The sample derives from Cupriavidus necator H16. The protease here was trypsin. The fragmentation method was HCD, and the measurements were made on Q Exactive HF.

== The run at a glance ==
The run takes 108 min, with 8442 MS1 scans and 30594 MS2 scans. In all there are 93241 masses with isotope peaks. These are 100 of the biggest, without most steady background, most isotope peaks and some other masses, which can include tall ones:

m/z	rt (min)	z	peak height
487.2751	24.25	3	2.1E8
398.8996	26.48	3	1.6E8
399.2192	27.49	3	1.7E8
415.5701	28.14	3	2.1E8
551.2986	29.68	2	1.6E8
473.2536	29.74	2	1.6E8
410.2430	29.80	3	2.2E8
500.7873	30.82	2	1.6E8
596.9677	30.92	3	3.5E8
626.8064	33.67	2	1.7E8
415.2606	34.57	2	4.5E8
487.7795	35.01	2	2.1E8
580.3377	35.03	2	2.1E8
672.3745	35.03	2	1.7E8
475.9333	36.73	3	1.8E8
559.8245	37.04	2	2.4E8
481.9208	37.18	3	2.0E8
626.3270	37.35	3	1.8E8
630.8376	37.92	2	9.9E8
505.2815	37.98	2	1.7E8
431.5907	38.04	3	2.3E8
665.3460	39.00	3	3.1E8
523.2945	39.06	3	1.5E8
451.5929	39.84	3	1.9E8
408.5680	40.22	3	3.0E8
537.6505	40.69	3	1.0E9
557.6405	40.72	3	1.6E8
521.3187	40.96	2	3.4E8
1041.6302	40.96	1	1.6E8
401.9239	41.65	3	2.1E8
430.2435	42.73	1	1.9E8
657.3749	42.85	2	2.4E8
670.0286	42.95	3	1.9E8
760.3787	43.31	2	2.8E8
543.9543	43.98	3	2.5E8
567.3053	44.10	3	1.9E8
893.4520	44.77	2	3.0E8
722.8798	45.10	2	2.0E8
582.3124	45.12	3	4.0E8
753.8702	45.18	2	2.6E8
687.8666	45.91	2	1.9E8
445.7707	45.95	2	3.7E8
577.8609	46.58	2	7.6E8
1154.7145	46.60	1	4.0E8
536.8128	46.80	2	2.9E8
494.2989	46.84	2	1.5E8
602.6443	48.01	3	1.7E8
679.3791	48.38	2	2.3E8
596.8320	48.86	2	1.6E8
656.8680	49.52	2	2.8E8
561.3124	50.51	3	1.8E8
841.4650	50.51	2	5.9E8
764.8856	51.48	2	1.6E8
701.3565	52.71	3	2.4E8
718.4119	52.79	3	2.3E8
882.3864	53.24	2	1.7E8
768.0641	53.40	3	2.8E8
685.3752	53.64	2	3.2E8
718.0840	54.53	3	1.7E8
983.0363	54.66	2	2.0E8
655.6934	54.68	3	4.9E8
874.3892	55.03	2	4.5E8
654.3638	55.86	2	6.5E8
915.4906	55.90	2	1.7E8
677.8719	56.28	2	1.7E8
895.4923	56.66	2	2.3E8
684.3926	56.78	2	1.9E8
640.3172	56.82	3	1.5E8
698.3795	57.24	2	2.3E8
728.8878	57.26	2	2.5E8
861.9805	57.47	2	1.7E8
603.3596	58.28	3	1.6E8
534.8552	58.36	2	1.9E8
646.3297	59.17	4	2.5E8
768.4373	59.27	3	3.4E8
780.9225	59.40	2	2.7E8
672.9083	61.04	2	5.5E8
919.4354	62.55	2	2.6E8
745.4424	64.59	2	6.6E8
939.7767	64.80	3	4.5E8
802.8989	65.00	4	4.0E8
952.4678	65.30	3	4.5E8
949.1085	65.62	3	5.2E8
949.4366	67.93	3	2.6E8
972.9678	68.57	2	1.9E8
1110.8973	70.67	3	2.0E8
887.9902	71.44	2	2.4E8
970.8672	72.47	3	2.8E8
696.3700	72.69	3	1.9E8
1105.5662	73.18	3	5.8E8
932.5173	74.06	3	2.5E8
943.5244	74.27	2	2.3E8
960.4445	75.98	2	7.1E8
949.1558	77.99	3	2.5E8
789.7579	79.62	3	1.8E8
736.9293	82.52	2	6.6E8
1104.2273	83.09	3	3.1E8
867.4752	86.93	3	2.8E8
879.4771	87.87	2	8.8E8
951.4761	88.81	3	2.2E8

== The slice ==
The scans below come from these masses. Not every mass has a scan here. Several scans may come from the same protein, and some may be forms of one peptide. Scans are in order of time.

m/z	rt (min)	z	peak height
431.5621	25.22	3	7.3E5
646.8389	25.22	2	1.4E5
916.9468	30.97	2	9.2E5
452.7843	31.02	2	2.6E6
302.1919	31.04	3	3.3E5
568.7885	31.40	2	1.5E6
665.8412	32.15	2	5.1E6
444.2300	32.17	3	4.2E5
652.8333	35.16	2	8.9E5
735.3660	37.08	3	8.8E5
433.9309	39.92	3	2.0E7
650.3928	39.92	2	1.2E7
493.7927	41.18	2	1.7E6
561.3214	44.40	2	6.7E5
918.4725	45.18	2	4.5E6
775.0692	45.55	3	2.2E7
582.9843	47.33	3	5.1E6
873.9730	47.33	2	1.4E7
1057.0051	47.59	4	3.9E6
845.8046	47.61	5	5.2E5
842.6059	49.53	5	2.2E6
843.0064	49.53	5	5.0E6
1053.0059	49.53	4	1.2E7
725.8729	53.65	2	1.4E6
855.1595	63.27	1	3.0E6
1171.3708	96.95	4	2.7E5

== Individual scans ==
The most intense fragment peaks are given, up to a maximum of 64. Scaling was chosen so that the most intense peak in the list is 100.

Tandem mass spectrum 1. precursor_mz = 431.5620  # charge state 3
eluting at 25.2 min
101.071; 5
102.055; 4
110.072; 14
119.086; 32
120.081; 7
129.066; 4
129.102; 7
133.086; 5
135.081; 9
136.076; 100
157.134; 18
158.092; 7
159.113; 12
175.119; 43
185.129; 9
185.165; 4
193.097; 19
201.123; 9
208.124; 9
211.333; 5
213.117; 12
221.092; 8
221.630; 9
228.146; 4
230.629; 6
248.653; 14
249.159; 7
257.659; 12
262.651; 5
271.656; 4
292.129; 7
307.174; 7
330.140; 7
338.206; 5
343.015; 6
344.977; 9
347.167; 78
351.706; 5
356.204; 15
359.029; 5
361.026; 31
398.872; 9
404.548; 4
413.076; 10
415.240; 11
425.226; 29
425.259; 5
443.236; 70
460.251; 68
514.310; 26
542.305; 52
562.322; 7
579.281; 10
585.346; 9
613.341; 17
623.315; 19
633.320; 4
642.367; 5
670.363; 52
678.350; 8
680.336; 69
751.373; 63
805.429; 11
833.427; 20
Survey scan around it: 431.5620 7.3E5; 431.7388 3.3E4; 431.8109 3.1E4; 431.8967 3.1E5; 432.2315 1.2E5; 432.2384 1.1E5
Interpretation: RAQSVAGYLGDR (prob. 0.99)
From: OmpA family protein (H16_A2944, Q0K7K1)
Assigned peaks:
Q immonium: 101.071
internal AG: 129.066
Y immonium: 136.076
y1-NH3: 158.092
y1: 175.119
internal GY-CO: 193.097
b4-H2O++: 213.117
internal GY: 221.092
b2: 228.146
y4++: 230.629
b5-H2O++: 262.651
b5++: 271.656
internal AGY: 292.129
b6++: 307.174
y3-NH3: 330.140
y3: 347.167
b3: 356.204
a4: 415.240
b4-H2O: 425.226
b4: 443.236
y4: 460.251
a5: 514.310
b5: 542.305
a6: 585.346
b6: 613.341
y5: 623.315
a7: 642.367
b7: 670.363
y6: 680.336
y7: 751.373
a8: 805.429
b8: 833.427

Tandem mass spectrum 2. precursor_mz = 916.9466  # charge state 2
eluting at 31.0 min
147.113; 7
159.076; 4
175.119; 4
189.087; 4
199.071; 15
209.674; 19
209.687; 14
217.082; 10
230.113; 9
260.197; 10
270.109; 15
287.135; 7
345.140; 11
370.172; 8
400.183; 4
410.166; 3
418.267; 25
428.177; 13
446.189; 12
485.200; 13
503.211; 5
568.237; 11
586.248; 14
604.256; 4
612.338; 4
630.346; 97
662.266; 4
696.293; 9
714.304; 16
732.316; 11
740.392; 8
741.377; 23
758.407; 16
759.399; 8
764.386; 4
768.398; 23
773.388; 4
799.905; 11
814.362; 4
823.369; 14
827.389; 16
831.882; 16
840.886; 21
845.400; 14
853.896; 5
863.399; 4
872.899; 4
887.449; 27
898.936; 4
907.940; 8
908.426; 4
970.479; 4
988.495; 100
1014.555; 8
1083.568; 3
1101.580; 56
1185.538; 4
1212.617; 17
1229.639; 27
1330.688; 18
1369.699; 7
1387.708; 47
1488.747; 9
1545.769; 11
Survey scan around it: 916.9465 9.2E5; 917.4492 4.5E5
Interpretation: DTAGTGTQITEQPDGTLK (prob. 0.99)
From: OmpA family protein (H16_A2944, Q0K7K1)
Assigned peaks:
y1: 147.113
internal GT: 159.076
a2: 189.087
b2-H2O: 199.071
b2: 217.082
internal TQ: 230.113
y2: 260.197
b3-H2O: 270.109
internal GTQ: 287.135
b4: 345.140
y4: 418.267
b5-H2O: 428.177
b5: 446.189
b6-H2O: 485.200
b6: 503.211
b7-H2O: 586.248
b7: 604.256
y6-H2O: 612.338
y6: 630.346
b8-H2O: 714.304
b8: 732.316
y7-H2O: 740.392
y7-NH3: 741.377
y7: 758.407
y15-H2O++: 764.386
y15++: 773.388
y16-H2O++: 799.905
b9-H2O: 827.389
b9: 845.400
y8: 887.449
p-H2O++: 907.940
p-NH3++: 908.426
y9-H2O: 970.479
y9: 988.495
y10-H2O: 1083.568
y10: 1101.580
b12-H2O: 1185.538
y11-NH3: 1212.617
y11: 1229.639
y12: 1330.688
y13-H2O: 1369.699
y13: 1387.708
y14: 1488.747
y15: 1545.769

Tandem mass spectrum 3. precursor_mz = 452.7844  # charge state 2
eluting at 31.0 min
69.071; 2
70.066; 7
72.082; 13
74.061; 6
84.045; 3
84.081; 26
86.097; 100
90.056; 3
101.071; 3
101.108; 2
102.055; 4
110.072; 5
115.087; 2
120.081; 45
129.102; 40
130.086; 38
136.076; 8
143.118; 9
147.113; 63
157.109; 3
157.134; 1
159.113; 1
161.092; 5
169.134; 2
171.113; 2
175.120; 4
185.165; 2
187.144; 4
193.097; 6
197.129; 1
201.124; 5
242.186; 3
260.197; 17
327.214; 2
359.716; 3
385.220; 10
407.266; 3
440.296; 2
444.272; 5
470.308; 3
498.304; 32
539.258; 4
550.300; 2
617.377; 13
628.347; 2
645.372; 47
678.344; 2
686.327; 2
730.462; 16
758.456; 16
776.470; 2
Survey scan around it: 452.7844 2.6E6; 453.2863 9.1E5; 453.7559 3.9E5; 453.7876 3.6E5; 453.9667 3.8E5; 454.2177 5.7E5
Interpretation: RVEIFLK (prob. 0.90)
From: OmpA family protein (H16_A2944, Q0K7K1)
Assigned peaks:
V immonium: 72.082
E-H2O immonium: 84.045
K-NH3 immonium: 84.081
L/I immonium: 86.097
K immonium: 101.108
E immonium: 102.055
F immonium: 120.081
y1-H2O: 129.102
y1-NH3: 130.086
y1: 147.113
y2-H2O: 242.186
y2: 260.197
b3: 385.220
y3: 407.266
p-NH3++: 444.272
a4: 470.308
b4: 498.304
a5: 617.377
b5-NH3: 628.347
b5: 645.372
a6: 730.462
b6: 758.456

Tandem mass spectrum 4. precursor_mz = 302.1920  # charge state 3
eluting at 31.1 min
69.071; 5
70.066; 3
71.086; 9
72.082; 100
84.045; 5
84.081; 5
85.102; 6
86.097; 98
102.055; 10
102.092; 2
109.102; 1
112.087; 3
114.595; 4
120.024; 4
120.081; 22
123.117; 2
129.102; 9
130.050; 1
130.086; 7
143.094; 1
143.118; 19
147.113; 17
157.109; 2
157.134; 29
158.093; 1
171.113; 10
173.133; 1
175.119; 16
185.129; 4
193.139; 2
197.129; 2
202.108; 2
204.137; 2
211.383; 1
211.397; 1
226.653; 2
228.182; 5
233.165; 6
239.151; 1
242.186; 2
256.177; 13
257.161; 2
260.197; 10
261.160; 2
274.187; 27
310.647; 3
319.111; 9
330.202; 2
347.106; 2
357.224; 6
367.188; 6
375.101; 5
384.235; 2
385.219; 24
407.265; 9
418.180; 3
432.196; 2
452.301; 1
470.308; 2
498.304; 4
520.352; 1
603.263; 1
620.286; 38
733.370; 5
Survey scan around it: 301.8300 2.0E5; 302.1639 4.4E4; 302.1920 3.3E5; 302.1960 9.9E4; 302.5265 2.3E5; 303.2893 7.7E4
Same neutral mass as scan 3, at another charge and at about the same time. Shared peaks include scan 3's b3, b4, y1, y2 and y3.
Interpretation: RVEIFLK (prob. 0.95)
From: OmpA family protein (H16_A2944, Q0K7K1)
Assigned peaks:
V immonium: 72.082
E-H2O immonium: 84.045
K-NH3 immonium: 84.081
L/I immonium: 86.097
E immonium: 102.055
R-NH3 immonium: 112.087
b2-NH3++: 120.081
y1-H2O: 129.102
y1-NH3: 130.086
y1: 147.113
y3++: 204.137
a2: 228.182
internal IF-CO: 233.165
b2-NH3: 239.151
y2-H2O: 242.186
b2: 256.177
y2: 260.197
internal IF: 261.160
a3: 357.224
b3: 385.219
y3: 407.265
a4: 470.308
b4: 498.304
y4: 520.352

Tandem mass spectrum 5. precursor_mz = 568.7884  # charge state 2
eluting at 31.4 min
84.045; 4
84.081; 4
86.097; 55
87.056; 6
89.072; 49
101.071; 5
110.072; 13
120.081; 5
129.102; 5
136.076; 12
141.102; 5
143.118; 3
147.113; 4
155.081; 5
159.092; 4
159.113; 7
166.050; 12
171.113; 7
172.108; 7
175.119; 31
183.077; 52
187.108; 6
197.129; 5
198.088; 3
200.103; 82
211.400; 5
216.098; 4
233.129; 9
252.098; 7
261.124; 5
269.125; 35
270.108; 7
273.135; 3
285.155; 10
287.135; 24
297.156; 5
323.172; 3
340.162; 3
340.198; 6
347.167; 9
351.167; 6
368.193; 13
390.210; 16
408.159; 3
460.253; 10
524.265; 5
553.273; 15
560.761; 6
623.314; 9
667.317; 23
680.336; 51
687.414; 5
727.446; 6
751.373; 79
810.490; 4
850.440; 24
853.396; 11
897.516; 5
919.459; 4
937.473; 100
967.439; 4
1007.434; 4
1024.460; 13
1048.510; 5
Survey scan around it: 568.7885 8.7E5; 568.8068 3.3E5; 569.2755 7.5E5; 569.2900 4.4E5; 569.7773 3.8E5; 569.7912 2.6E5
Against scan 1, this peptide measures about 156.10 Da lighter. Shared peaks include scan 1's y1, y3, y4, y5, y6 and y7. Shifted by that mass: scan 1's b3 to 200.103 (b2 here), b4 to 287.135 (b3 here).
Interpretation: AQSVAGYLGDR (prob. 0.99)
From: OmpA family protein (H16_A2944, Q0K7K1)
Assigned peaks:
Q-NH3 immonium: 84.045
L/I immonium: 86.097
Q immonium: 101.071
Y immonium: 136.076
internal VA-CO: 143.118
internal SV-CO: 159.113
internal VA: 171.113
a2: 172.108
y1: 175.119
b2-NH3: 183.077
internal SV: 187.108
internal QS-H2O: 198.088
b2: 200.103
internal QS: 216.098
b3-H2O: 269.125
b3-NH3: 270.108
b3: 287.135
y3: 347.167
b4-H2O: 368.193
y4: 460.253
y10-H2O++: 524.265
y5: 623.314
y6: 680.336
y7: 751.373
y8: 850.440
y9-H2O: 919.459
y9: 937.473
y10-NH3: 1048.510

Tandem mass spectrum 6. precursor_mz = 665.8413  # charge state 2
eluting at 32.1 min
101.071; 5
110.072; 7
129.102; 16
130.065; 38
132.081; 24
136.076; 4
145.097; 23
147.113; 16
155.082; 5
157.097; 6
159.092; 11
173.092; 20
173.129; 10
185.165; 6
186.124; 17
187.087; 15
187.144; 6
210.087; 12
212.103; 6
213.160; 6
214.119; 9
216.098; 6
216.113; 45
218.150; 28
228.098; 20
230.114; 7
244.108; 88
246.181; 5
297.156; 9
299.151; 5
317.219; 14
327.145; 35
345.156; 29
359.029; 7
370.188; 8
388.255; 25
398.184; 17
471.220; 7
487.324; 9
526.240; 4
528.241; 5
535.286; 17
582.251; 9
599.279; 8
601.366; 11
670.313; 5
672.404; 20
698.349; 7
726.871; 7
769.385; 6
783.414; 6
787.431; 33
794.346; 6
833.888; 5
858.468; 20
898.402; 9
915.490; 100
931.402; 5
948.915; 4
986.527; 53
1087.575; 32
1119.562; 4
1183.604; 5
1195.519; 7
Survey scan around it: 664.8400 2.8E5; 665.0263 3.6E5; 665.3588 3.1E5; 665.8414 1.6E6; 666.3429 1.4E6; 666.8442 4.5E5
Interpretation: GWTAGADANVAVAK (prob. 0.99)
From: Ysc84 actin-binding domain-containing protein (H16_A0495, Q0KEC6)
Assigned peaks:
y1-H2O: 129.102
internal TA-CO: 145.097
y1: 147.113
internal TA-H2O: 155.082
W immonium: 159.092
internal TA: 173.092
internal NV-CO: 186.124
internal TAG-H2O: 212.103
internal NV: 214.119
a2: 216.113
y2: 218.150
internal TAG: 230.114
b2: 244.108
y3: 317.219
b3-H2O: 327.145
b3: 345.156
y4: 388.255
b4-H2O: 398.184
y5: 487.324
b6-H2O: 526.240
y12-H2O++: 535.286
y6: 601.366
y7: 672.404
y8: 787.431
y9: 858.468
y10: 915.490
y11: 986.527
y12: 1087.575

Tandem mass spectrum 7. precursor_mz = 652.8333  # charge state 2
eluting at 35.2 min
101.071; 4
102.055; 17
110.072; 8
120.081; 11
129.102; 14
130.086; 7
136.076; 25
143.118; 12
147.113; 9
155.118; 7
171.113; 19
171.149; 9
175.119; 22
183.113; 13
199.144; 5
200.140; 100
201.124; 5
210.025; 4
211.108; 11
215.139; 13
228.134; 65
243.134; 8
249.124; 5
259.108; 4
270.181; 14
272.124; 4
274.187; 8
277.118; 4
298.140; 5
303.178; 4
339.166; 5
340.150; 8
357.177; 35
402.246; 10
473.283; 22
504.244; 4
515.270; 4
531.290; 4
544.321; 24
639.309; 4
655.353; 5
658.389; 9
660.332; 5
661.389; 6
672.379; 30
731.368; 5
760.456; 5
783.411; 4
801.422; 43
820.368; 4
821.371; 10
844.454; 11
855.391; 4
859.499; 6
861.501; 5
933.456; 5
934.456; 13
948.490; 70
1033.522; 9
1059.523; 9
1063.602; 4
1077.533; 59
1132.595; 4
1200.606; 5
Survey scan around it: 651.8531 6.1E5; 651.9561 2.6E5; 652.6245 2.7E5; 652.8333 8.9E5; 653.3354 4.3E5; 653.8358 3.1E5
Interpretation: NLEFEQAAQVR (prob. 0.99)
From: UvrABC system protein B (uvrB, Q0KCH8)
Assigned peaks:
Q immonium: 101.071
E immonium: 102.055
F immonium: 120.081
y1: 175.119
a2: 200.140
b2-NH3: 211.108
internal LE-CO: 215.139
b2: 228.134
internal LE: 243.134
internal EF-CO: 249.124
internal EF-H2O: 259.108
y2: 274.187
internal EF: 277.118
b3-H2O: 339.166
b3-NH3: 340.150
b3: 357.177
y3: 402.246
y4: 473.283
b4: 504.244
y5: 544.321
y6-NH3: 655.353
y6: 672.379
y7-H2O: 783.411
y7: 801.422
y8: 948.490
y9-H2O: 1059.523
y9: 1077.533

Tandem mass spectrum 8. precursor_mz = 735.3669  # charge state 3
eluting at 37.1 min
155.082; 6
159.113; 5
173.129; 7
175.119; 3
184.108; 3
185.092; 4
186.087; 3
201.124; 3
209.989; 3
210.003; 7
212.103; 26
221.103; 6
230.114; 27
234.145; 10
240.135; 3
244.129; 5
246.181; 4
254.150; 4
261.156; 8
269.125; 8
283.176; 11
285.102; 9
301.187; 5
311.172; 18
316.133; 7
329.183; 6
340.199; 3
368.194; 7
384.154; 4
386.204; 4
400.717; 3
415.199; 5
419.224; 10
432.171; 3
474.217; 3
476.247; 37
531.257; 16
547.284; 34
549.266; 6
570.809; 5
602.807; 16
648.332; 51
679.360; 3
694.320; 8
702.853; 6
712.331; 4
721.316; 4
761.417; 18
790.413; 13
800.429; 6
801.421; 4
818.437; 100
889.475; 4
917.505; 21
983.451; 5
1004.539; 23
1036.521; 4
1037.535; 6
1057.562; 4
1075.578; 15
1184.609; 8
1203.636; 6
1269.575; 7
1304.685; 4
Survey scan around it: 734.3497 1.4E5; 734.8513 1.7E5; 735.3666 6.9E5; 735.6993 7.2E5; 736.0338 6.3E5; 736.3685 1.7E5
Interpretation: GATVGYYSTTQASVGLTAGGQSK (prob. 0.99)
From: Ysc84 actin-binding domain-containing protein (H16_A0495, Q0KEC6)
Assigned peaks:
internal TV-CO: 173.129
internal GQ: 186.087
internal TV: 201.124
b3-H2O: 212.103
b3: 230.114
y2: 234.145
internal SVG: 244.129
a4: 301.187
b4-H2O: 311.172
b4: 329.183
b5-H2O: 368.194
internal GYY: 384.154
b5: 386.204
y9-H2O++: 400.717
y4: 419.224
y5: 476.247
b6-H2O: 531.257
y6: 547.284
b6: 549.266
y7: 648.332
b7-H2O: 694.320
b7: 712.331
y8: 761.417
y9-H2O: 800.429
y9: 818.437
y10: 917.505
b10-H2O: 983.451
y11: 1004.539
y12-H2O: 1057.562
y12: 1075.578
y13: 1203.636
b13-H2O: 1269.575
y14: 1304.685

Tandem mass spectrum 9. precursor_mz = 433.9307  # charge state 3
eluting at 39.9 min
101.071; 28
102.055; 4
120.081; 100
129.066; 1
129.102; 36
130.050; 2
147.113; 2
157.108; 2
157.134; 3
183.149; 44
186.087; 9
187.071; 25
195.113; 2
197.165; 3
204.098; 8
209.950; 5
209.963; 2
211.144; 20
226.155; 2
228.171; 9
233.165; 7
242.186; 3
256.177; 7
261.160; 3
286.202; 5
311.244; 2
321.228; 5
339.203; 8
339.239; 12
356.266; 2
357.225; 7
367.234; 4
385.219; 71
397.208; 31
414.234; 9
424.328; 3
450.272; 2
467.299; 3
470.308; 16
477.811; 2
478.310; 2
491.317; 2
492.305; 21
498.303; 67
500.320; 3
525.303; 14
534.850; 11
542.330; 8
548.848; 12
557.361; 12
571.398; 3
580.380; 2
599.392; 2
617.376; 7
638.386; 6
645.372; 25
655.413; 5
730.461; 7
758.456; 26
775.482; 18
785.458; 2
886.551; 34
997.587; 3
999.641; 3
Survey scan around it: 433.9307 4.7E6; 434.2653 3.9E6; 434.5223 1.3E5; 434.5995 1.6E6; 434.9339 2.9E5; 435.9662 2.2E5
Relative to scan 3, this peptide measures about 395.22 Da heavier. The peaks in common include scan 3's b3, b4, b5 and b6. Moved by the same mass: that scan's y1 to 542.330 (y5 here), y2 to 655.413 (y6 here).
Interpretation: RVEIFLKPIQG (prob. 0.99)
From: OmpA family protein (H16_A2944, Q0K7K1)
Assigned peaks:
Q immonium: 101.071
E immonium: 102.055
b2-NH3++: 120.081
internal PI-CO: 183.149
y2-H2O: 186.087
y2-NH3: 187.071
y2: 204.098
internal PI: 211.144
internal KP: 226.155
internal IF-CO: 233.165
internal LK: 242.186
b2: 256.177
internal IF: 261.160
internal PIQ: 339.203
internal LKP: 339.239
a3: 357.225
b3: 385.219
y4-NH3: 397.208
y4: 414.234
internal KPIQ: 467.299
a4: 470.308
b8++: 492.305
b4: 498.303
y5-NH3: 525.303
y5: 542.330
b9++: 548.848
a5: 617.376
y6-NH3: 638.386
b5: 645.372
y6: 655.413
a6: 730.461
b6: 758.456
y7-NH3: 785.458
b7: 886.551

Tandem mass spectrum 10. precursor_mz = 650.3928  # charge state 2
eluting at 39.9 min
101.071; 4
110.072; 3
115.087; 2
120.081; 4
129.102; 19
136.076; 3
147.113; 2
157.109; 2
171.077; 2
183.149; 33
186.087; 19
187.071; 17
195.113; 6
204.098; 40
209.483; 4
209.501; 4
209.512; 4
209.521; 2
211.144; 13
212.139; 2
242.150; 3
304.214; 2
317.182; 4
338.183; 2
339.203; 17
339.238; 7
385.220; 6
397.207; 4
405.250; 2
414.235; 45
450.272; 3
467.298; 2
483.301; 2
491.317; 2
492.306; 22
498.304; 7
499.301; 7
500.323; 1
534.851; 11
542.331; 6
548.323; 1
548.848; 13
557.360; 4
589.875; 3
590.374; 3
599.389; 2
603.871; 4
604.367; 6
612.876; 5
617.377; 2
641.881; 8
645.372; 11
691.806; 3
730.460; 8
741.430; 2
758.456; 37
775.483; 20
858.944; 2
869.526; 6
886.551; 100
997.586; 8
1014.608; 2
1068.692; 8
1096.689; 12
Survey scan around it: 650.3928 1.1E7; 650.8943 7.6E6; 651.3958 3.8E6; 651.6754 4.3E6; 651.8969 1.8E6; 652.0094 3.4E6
The same neutral mass as scan 9, in a different charge state and at about the same time. The peaks in common include that scan's b5, b6, b7, b8++, b9++, y2, y4 and y5.
Interpretation: RVEIFLKPIQG (prob. 0.99)
From: OmpA family protein (H16_A2944, Q0K7K1)
Assigned peaks:
Q immonium: 101.071
F immonium: 120.081
internal PI-CO: 183.149
y2-H2O: 186.087
y2-NH3: 187.071
y2: 204.098
internal PI: 211.144
internal IQ: 242.150
y3: 317.182
internal PIQ: 339.203
internal LKP: 339.238
b3: 385.220
y4-NH3: 397.207
y4: 414.235
internal KPIQ: 467.298
b8-H2O++: 483.301
b8++: 492.306
b4: 498.304
y5: 542.331
b9++: 548.848
b10-H2O++: 603.871
b10-NH3++: 604.367
b10++: 612.876
a5: 617.377
p-NH3++: 641.881
b5: 645.372
a6: 730.460
b6-NH3: 741.430
b6: 758.456
b7-NH3: 869.526
b7: 886.551
a9: 1068.692
b9: 1096.689

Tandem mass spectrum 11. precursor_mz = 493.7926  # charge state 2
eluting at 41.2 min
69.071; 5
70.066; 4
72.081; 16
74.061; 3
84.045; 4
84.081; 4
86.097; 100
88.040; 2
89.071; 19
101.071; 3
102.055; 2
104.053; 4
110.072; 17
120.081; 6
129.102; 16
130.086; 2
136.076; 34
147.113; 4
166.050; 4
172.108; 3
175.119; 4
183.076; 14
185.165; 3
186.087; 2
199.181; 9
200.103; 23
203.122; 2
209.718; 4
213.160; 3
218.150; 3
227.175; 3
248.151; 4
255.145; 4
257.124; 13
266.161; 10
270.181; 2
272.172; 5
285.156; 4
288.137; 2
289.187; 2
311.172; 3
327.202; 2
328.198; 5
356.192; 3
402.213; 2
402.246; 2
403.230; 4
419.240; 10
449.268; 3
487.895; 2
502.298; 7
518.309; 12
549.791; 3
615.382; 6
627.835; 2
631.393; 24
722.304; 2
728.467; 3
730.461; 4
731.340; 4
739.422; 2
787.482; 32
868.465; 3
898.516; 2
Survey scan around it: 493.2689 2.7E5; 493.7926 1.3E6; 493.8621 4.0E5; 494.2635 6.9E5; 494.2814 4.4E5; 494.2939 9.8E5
Interpretation: AQGVLVFPR (prob. 0.99)
From: Ysc84 actin-binding domain-containing protein (H16_A0495, Q0KEC6)
Assigned peaks:
P immonium: 70.066
V immonium: 72.081
Q-NH3 immonium: 84.045
L/I immonium: 86.097
Q immonium: 101.071
F immonium: 120.081
a2: 172.108
y1: 175.119
b2-NH3: 183.076
internal VL-CO: 185.165
internal QG: 186.087
b2: 200.103
internal VL: 213.160
y2-NH3: 255.145
b3: 257.124
internal GVL: 270.181
y2: 272.172
internal QGV: 285.156
a4: 328.198
b4: 356.192
y3-NH3: 402.213
y3: 419.240
y4: 518.309
y5: 631.393
y6: 730.461
y7: 787.482
y8-NH3: 898.516
Probably mixed in: HKPEFTPHVDTGDYIIIVNAAK [z=5] - y1 147.113, y2 218.150, b2 266.161, y3 289.187, y4 403.230, y5 502.298, y6 615.382, y7 728.467

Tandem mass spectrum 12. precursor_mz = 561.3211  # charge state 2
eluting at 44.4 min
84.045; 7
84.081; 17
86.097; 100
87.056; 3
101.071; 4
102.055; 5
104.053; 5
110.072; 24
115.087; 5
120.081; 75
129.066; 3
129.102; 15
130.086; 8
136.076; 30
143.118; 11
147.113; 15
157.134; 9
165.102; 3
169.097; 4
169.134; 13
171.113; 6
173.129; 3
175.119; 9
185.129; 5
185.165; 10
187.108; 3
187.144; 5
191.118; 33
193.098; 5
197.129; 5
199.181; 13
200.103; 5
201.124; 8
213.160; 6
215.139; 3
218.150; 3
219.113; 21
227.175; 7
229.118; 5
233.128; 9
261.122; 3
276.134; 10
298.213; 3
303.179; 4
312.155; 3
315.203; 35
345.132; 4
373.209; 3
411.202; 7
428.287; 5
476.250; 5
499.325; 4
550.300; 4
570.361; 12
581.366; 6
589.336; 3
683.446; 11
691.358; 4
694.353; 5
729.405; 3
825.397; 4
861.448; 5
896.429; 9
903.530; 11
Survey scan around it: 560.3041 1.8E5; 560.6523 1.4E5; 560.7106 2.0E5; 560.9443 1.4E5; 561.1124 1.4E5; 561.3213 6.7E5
Interpretation: FAGYLAALPAK (prob. 0.99)
From: DUF5594 domain-containing protein (H16_A2864, Q0K7T0)
Assigned peaks:
K-NH3 immonium: 84.081
L/I immonium: 86.097
internal AG-CO: 101.071
F immonium: 120.081
internal AG: 129.066
y1-H2O: 129.102
y1-NH3: 130.086
Y immonium: 136.076
y1: 147.113
internal LA-CO: 157.134
internal PA: 169.097
internal LA: 185.129
a2: 191.118
y2-NH3: 201.124
y2: 218.150
b2: 219.113
b3: 276.134
y3: 315.203
y4: 428.287
y5: 499.325
y6: 570.361
y7: 683.446
b7: 694.353
y9: 903.530

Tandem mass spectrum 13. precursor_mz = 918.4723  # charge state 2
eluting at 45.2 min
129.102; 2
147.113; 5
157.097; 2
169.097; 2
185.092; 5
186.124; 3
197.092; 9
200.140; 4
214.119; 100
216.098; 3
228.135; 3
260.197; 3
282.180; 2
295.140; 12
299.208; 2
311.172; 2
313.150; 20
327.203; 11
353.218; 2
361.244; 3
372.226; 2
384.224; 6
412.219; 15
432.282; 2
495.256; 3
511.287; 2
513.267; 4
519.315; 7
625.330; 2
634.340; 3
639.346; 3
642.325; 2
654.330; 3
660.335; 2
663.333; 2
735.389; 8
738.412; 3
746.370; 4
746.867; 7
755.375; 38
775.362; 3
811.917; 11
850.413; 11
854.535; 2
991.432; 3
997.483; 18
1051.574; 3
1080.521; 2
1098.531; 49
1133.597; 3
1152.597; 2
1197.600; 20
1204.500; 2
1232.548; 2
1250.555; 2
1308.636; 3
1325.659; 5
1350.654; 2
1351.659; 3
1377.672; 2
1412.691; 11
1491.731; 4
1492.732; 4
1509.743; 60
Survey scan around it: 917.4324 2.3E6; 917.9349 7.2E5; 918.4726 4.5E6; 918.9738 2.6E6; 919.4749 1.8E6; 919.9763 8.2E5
Interpretation: VNIPSQVTFDTDSATIK (prob. 0.99)
From: OmpA family protein (H16_A2944, Q0K7K1)
Assigned peaks:
y1-H2O: 129.102
y1: 147.113
internal PS-CO: 157.097
internal PS: 185.092
a2: 186.124
b2-NH3: 197.092
internal NI-CO: 200.140
b2: 214.119
internal SQ: 216.098
internal NI: 228.135
y2: 260.197
internal PSQ-H2O: 295.140
a3: 299.208
internal PSQ: 313.150
b3: 327.203
y3: 361.244
internal NIPS: 412.219
y4: 432.282
b5: 511.287
internal PSQVT: 513.267
y5: 519.315
y6: 634.340
b6: 639.346
y12-H2O++: 654.330
internal PSQVTF: 660.335
y12++: 663.333
y7: 735.389
b7: 738.412
y14-H2O++: 746.370
y14-NH3++: 746.867
y14++: 755.375
y15++: 811.917
y8: 850.413
y9: 997.483
y10-H2O: 1080.521
y10: 1098.531
y11: 1197.600
y12-NH3: 1308.636
y12: 1325.659
y13: 1412.691
y14-H2O: 1491.731
y14-H2O 13C: 1492.732
y14: 1509.743

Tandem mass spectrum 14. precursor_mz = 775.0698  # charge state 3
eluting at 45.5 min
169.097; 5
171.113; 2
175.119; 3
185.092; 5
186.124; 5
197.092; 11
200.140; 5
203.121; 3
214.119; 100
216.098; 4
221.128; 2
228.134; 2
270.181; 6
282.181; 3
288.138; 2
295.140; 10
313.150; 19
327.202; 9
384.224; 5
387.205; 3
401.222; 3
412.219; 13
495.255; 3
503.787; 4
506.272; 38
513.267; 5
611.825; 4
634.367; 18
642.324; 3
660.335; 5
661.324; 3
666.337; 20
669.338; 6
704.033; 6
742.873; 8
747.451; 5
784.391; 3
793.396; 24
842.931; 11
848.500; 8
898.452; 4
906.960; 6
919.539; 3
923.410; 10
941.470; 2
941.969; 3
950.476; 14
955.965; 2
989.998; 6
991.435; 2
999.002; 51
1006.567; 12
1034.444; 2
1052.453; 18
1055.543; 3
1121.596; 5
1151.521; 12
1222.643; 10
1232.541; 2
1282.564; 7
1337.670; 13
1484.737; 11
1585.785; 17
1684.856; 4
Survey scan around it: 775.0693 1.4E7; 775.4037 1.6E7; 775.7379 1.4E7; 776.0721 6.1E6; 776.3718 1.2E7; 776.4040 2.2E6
Relative to scan 13, this peptide measures about 487.26 Da heavier. The peaks in common include scan 13's b2 and b3. Moved by the same mass: that scan's y1 to 634.367 (y5 here), y2 to 747.451 (y6 here), y3 to 848.500 (y7 here), y4 to 919.539 (y8 here), y5 to 1006.567 (y9 here).
Interpretation: VNIPSQVTFDTDSATIKPSFR (prob. 0.99)
From: OmpA family protein (H16_A2944, Q0K7K1)
Assigned peaks:
y1: 175.119
internal PS: 185.092
a2: 186.124
b2-NH3: 197.092
internal NI-CO: 200.140
b2: 214.119
internal SQ: 216.098
internal NI: 228.134
internal PSQ-H2O: 295.140
internal PSQ: 313.150
b3: 327.202
internal NIPS: 412.219
y9++: 503.787
y4: 506.272
internal PSQVT: 513.267
y11++: 611.825
y5: 634.367
y12-H2O++: 660.335
y18+++: 666.337
y12++: 669.338
y19+++: 704.033
y13++: 742.873
y6: 747.451
y14-H2O++: 784.391
y14++: 793.396
y15++: 842.931
y7: 848.500
y16-NH3++: 898.452
y16++: 906.960
y8: 919.539
y17-H2O++: 941.470
y17-NH3++: 941.969
y17++: 950.476
y18-H2O++: 989.998
y18++: 999.002
y9: 1006.567
y19++: 1055.543
y10: 1121.596
y11: 1222.643
y12: 1337.670
y13: 1484.737
y14: 1585.785
y15: 1684.856

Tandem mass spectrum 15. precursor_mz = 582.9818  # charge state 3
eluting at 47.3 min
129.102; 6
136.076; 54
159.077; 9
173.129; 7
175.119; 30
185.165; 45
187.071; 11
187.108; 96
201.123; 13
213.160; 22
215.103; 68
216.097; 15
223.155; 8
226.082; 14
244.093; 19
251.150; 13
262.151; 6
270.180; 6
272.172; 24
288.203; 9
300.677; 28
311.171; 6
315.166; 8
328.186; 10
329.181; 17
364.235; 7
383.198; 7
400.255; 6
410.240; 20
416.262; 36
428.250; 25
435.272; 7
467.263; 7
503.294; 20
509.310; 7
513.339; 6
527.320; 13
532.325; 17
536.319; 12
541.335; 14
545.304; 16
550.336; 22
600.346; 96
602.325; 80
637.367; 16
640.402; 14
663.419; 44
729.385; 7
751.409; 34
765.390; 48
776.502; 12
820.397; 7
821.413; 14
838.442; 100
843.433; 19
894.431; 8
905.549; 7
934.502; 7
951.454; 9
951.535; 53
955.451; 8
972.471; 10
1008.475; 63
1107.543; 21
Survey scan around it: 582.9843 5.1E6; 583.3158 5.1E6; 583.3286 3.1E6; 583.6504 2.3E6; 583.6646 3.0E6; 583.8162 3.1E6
Interpretation: VISAGLVVGGEYGEGALR (prob. 0.99)
From: Ysc84 actin-binding domain-containing protein (H16_A0495, Q0KEC6)
Assigned peaks:
Y immonium: 136.076
y1: 175.119
a2: 185.165
b2: 213.160
internal SAG: 216.097
internal GGE-H2O: 226.082
internal GGE: 244.093
internal GLV: 270.180
y2: 288.203
internal ISAG: 329.181
y7++: 383.198
a5: 400.255
b5-H2O: 410.240
y4: 416.262
b5: 428.250
a6: 513.339
b6: 541.335
y5: 545.304
y6: 602.325
b7: 640.402
y7: 765.390
y8: 894.431
y9: 951.454
y10: 1008.475
y11: 1107.543

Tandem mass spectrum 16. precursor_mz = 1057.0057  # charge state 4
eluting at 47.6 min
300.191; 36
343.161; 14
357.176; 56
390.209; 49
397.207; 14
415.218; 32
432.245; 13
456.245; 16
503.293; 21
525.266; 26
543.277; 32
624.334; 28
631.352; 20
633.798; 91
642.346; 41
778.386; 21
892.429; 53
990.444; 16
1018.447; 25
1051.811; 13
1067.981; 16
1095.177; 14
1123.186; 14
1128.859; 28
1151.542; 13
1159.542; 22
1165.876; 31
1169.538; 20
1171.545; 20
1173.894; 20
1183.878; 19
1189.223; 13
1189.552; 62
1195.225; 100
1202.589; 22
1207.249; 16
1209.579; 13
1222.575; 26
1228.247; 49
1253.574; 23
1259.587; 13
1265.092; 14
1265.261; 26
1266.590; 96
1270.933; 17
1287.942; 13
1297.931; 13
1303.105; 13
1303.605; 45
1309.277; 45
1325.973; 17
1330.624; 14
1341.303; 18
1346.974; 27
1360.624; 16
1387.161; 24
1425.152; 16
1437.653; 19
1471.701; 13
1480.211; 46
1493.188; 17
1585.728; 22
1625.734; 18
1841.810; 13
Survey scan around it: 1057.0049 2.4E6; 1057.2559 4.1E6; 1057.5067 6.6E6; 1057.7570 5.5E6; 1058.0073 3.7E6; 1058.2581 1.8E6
Interpretation: SVLDQVAQTLGQHQDVSANVVGHTDSTGNPNYNM(ox)QLSQR (prob. 0.99)
From: OmpA family protein (H16_A2944, Q0K7K1)
Assigned peaks:
b3: 300.191
internal DQV: 343.161
internal LDQ: 357.176
y3: 390.209
b4-H2O: 397.207
b4: 415.218
internal VLDQ: 456.245
y4: 503.293
b5-H2O: 525.266
b5: 543.277
b6-H2O: 624.334
y5: 631.352
y10++: 633.798
b6: 642.346
y6: 778.386
y7: 892.429
y18++: 1018.447
y19++: 1067.981
y30+++: 1095.177
y31+++: 1128.859
y9: 1169.538
y32+++: 1171.545
y33+++: 1195.225
y10-CH4SO: 1202.589
y34+++: 1228.247
y23++: 1253.574
y10: 1266.590
y35+++: 1270.933
y24++: 1303.105
y36+++: 1309.277
y37+++: 1346.974
y25++: 1360.624
y12: 1437.653
b29-NH3++: 1471.701
b29++: 1480.211
y27++: 1493.188
y14: 1625.734
y16: 1841.810

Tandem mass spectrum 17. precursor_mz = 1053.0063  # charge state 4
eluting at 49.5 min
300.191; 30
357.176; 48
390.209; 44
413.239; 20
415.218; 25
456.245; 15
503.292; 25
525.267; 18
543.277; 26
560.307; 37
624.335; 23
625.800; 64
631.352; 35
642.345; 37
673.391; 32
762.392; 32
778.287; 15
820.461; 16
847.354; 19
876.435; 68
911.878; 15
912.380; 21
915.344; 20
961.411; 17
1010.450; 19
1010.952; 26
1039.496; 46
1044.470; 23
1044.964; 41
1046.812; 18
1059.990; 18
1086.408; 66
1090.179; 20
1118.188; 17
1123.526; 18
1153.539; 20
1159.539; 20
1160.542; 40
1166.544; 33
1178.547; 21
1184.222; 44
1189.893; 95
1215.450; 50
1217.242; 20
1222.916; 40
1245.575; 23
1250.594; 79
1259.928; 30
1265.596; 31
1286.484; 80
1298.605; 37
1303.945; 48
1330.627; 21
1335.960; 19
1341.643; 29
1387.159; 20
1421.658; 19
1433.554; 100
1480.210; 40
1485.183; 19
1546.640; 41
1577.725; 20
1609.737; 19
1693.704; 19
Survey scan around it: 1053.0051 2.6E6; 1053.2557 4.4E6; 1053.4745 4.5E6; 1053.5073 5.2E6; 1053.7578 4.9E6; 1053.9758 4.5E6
Relative to scan 16, this peptide measures about 16.00 Da lighter. The peaks in common include scan 16's b3, b4, b5, b6, b29++, y3, y4 and y5. Shifted by that mass, divided by the ion's charge: scan 16's y6 to 762.392, y7 to 876.435, y9 to 1153.539, y10 to 1250.594, y10++ to 625.800.
Interpretation: SVLDQVAQTLGQHQDVSANVVGHTDSTGNPNYNMQLSQR (prob. 0.99)
From: OmpA family protein (H16_A2944, Q0K7K1)
Assigned peaks:
b3: 300.191
internal LDQ: 357.176
y3: 390.209
b4: 415.218
internal VLDQ: 456.245
y4: 503.292
b5-H2O: 525.267
b5: 543.277
b6-H2O: 624.335
y10++: 625.800
y5: 631.352
b6: 642.345
y6: 762.392
y7: 876.435
y18++: 1010.450
y18++ 13C: 1010.952
y8: 1039.496
y19++: 1059.990
y31+++: 1123.526
y9: 1153.539
y21++: 1166.544
y33+++: 1189.893
y34+++: 1222.916
y23++: 1245.575
y10: 1250.594
y35+++: 1265.596
y36+++: 1303.945
y37+++: 1341.643
y12: 1421.658
b29++: 1480.210
y27++: 1485.183
y29++: 1577.725
y14: 1609.737

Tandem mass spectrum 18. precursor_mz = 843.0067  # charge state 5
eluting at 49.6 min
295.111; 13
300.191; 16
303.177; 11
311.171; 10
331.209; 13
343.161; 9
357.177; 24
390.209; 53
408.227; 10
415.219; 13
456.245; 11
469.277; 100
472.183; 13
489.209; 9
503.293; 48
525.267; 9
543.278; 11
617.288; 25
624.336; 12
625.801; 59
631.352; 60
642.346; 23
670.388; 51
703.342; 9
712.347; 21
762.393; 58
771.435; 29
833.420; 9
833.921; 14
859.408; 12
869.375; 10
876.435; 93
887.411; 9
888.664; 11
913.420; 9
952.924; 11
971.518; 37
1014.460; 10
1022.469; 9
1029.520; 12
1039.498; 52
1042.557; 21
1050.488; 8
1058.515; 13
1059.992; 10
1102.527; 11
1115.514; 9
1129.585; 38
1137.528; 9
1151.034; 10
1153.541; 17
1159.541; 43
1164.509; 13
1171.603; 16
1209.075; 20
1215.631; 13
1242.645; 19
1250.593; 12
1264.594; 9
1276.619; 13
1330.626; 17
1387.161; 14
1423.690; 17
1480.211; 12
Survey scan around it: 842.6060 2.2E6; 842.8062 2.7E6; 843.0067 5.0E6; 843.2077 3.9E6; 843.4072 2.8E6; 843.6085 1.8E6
Interpretation: SVLDQVAQTLGQHQDVSANVVGHTDSTGNPNYNMQLSQR isolated at M+2 (prob. 0.90)
From: OmpA family protein (H16_A2944, Q0K7K1)
Assigned peaks:
b3: 300.191
y2: 303.177
internal DQV: 343.161
internal LDQ: 357.177
y3: 390.209
b4: 415.219
internal VLDQ: 456.245
internal NPNY: 489.209
y4: 503.293
b5-H2O: 525.267
b5: 543.278
y10-NH3++: 617.288
b6-H2O: 624.336
y10++: 625.801
y5: 631.352
b6: 642.346
y6: 762.393
y7-NH3: 859.408
y7: 876.435
y8-NH3: 1022.469
y8: 1039.498
y19++: 1059.992
y9: 1153.541
y10: 1250.593
b29++: 1480.211

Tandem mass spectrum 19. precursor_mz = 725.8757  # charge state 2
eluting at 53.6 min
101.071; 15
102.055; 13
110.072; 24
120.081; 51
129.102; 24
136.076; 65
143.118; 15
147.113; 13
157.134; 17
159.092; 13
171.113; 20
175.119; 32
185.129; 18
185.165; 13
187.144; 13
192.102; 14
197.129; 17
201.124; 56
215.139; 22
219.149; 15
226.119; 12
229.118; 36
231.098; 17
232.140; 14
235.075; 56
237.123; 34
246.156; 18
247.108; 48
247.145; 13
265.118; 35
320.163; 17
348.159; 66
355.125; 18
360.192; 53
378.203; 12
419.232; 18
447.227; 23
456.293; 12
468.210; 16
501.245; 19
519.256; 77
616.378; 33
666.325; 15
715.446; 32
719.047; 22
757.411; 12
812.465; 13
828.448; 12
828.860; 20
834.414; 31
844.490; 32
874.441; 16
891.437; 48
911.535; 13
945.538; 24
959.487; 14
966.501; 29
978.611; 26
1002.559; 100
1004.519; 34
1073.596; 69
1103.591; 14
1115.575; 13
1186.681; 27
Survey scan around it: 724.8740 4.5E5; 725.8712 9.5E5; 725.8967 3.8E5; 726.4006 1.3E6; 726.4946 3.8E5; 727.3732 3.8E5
Interpretation: unknown
Part of the spectrum fits: YTLAGTEVSALLGR [z=2] - y1 175.119, y2 232.140, b2 265.118, b3 378.203, y6 616.378, y7 715.446, y8 844.490, y9 945.538, y10 1002.559, y11 1073.596, y12 1186.681

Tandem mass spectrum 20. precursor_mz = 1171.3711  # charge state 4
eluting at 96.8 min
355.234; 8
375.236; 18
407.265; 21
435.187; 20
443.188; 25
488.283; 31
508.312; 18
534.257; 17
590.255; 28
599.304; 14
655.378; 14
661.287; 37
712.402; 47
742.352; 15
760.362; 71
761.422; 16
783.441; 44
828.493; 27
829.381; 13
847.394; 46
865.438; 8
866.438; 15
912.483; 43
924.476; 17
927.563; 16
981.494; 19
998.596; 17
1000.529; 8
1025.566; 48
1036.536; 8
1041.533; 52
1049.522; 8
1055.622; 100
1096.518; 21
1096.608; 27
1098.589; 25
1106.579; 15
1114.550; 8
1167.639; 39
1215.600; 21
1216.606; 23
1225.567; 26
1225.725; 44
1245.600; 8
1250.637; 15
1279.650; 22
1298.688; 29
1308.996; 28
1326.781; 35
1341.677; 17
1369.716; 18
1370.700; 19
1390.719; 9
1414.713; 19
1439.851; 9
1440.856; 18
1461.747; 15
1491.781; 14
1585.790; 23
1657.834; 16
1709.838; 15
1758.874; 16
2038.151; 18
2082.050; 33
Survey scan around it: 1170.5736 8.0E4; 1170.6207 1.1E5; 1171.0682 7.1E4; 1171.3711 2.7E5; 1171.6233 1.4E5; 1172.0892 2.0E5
Interpretation: no peptide assigned

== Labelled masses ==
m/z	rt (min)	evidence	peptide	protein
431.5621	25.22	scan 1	RAQSVAGYLGDR	OmpA family protein (Q0K7K1)
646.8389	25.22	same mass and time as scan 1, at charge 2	RAQSVAGYLGDR	OmpA family protein (Q0K7K1)
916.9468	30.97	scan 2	DTAGTGTQITEQPDGTLK	OmpA family protein (Q0K7K1)
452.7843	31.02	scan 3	RVEIFLK	OmpA family protein (Q0K7K1)
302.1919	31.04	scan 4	RVEIFLK	OmpA family protein (Q0K7K1)
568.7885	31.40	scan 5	AQSVAGYLGDR	OmpA family protein (Q0K7K1)
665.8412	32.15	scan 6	GWTAGADANVAVAK	Ysc84 actin-binding domain-containing protein (Q0KEC6)
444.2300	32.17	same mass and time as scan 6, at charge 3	GWTAGADANVAVAK	Ysc84 actin-binding domain-containing protein (Q0KEC6)
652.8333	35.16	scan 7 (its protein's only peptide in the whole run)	NLEFEQAAQVR	uvrB (rests on one peptide)
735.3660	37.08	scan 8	GATVGYYSTTQASVGLTAGGQSK	Ysc84 actin-binding domain-containing protein (Q0KEC6)
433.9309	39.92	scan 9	RVEIFLKPIQG	OmpA family protein (Q0K7K1)
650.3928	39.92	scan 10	RVEIFLKPIQG	OmpA family protein (Q0K7K1)
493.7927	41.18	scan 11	AQGVLVFPR	Ysc84 actin-binding domain-containing protein (Q0KEC6)
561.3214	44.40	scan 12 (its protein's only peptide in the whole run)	FAGYLAALPAK	DUF5594 domain-containing protein (Q0K7T0) (rests on one peptide)
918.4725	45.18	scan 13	VNIPSQVTFDTDSATIK	OmpA family protein (Q0K7K1)
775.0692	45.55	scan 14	VNIPSQVTFDTDSATIKPSFR	OmpA family protein (Q0K7K1)
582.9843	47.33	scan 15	VISAGLVVGGEYGEGALR	Ysc84 actin-binding domain-containing protein (Q0KEC6)
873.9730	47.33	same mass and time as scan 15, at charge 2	VISAGLVVGGEYGEGALR	Ysc84 actin-binding domain-containing protein (Q0KEC6)
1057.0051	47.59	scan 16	SVLDQVAQTLGQHQDVSANVVGHTDSTGNPNYNM(ox)QLSQR	OmpA family protein (Q0K7K1)
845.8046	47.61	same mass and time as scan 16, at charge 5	SVLDQVAQTLGQHQDVSANVVGHTDSTGNPNYNM(ox)QLSQR	OmpA family protein (Q0K7K1)
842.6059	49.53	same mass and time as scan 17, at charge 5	SVLDQVAQTLGQHQDVSANVVGHTDSTGNPNYNMQLSQR	OmpA family protein (Q0K7K1)
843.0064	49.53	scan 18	SVLDQVAQTLGQHQDVSANVVGHTDSTGNPNYNMQLSQR isolated at M+2	OmpA family protein (Q0K7K1)
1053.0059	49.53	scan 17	SVLDQVAQTLGQHQDVSANVVGHTDSTGNPNYNMQLSQR	OmpA family protein (Q0K7K1)
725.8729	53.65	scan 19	unknown	-
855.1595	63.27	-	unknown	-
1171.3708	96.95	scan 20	unknown	-

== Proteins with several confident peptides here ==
- Scans 1, 2, 3, 4, 5, 9, 10, 13, 14, 16, 17 and 18: 8 peptides of OmpA family protein (H16_A2944, Q0K7K1). These scans cover residues 81-170 and 202-212 of its 212 residues.
- Scans 6, 8, 11 and 15: 4 peptides of Ysc84 actin-binding domain-containing protein (H16_A0495, Q0KEC6). These scans cover residues 68-94, 97-119 and 139-152 of its 194 residues.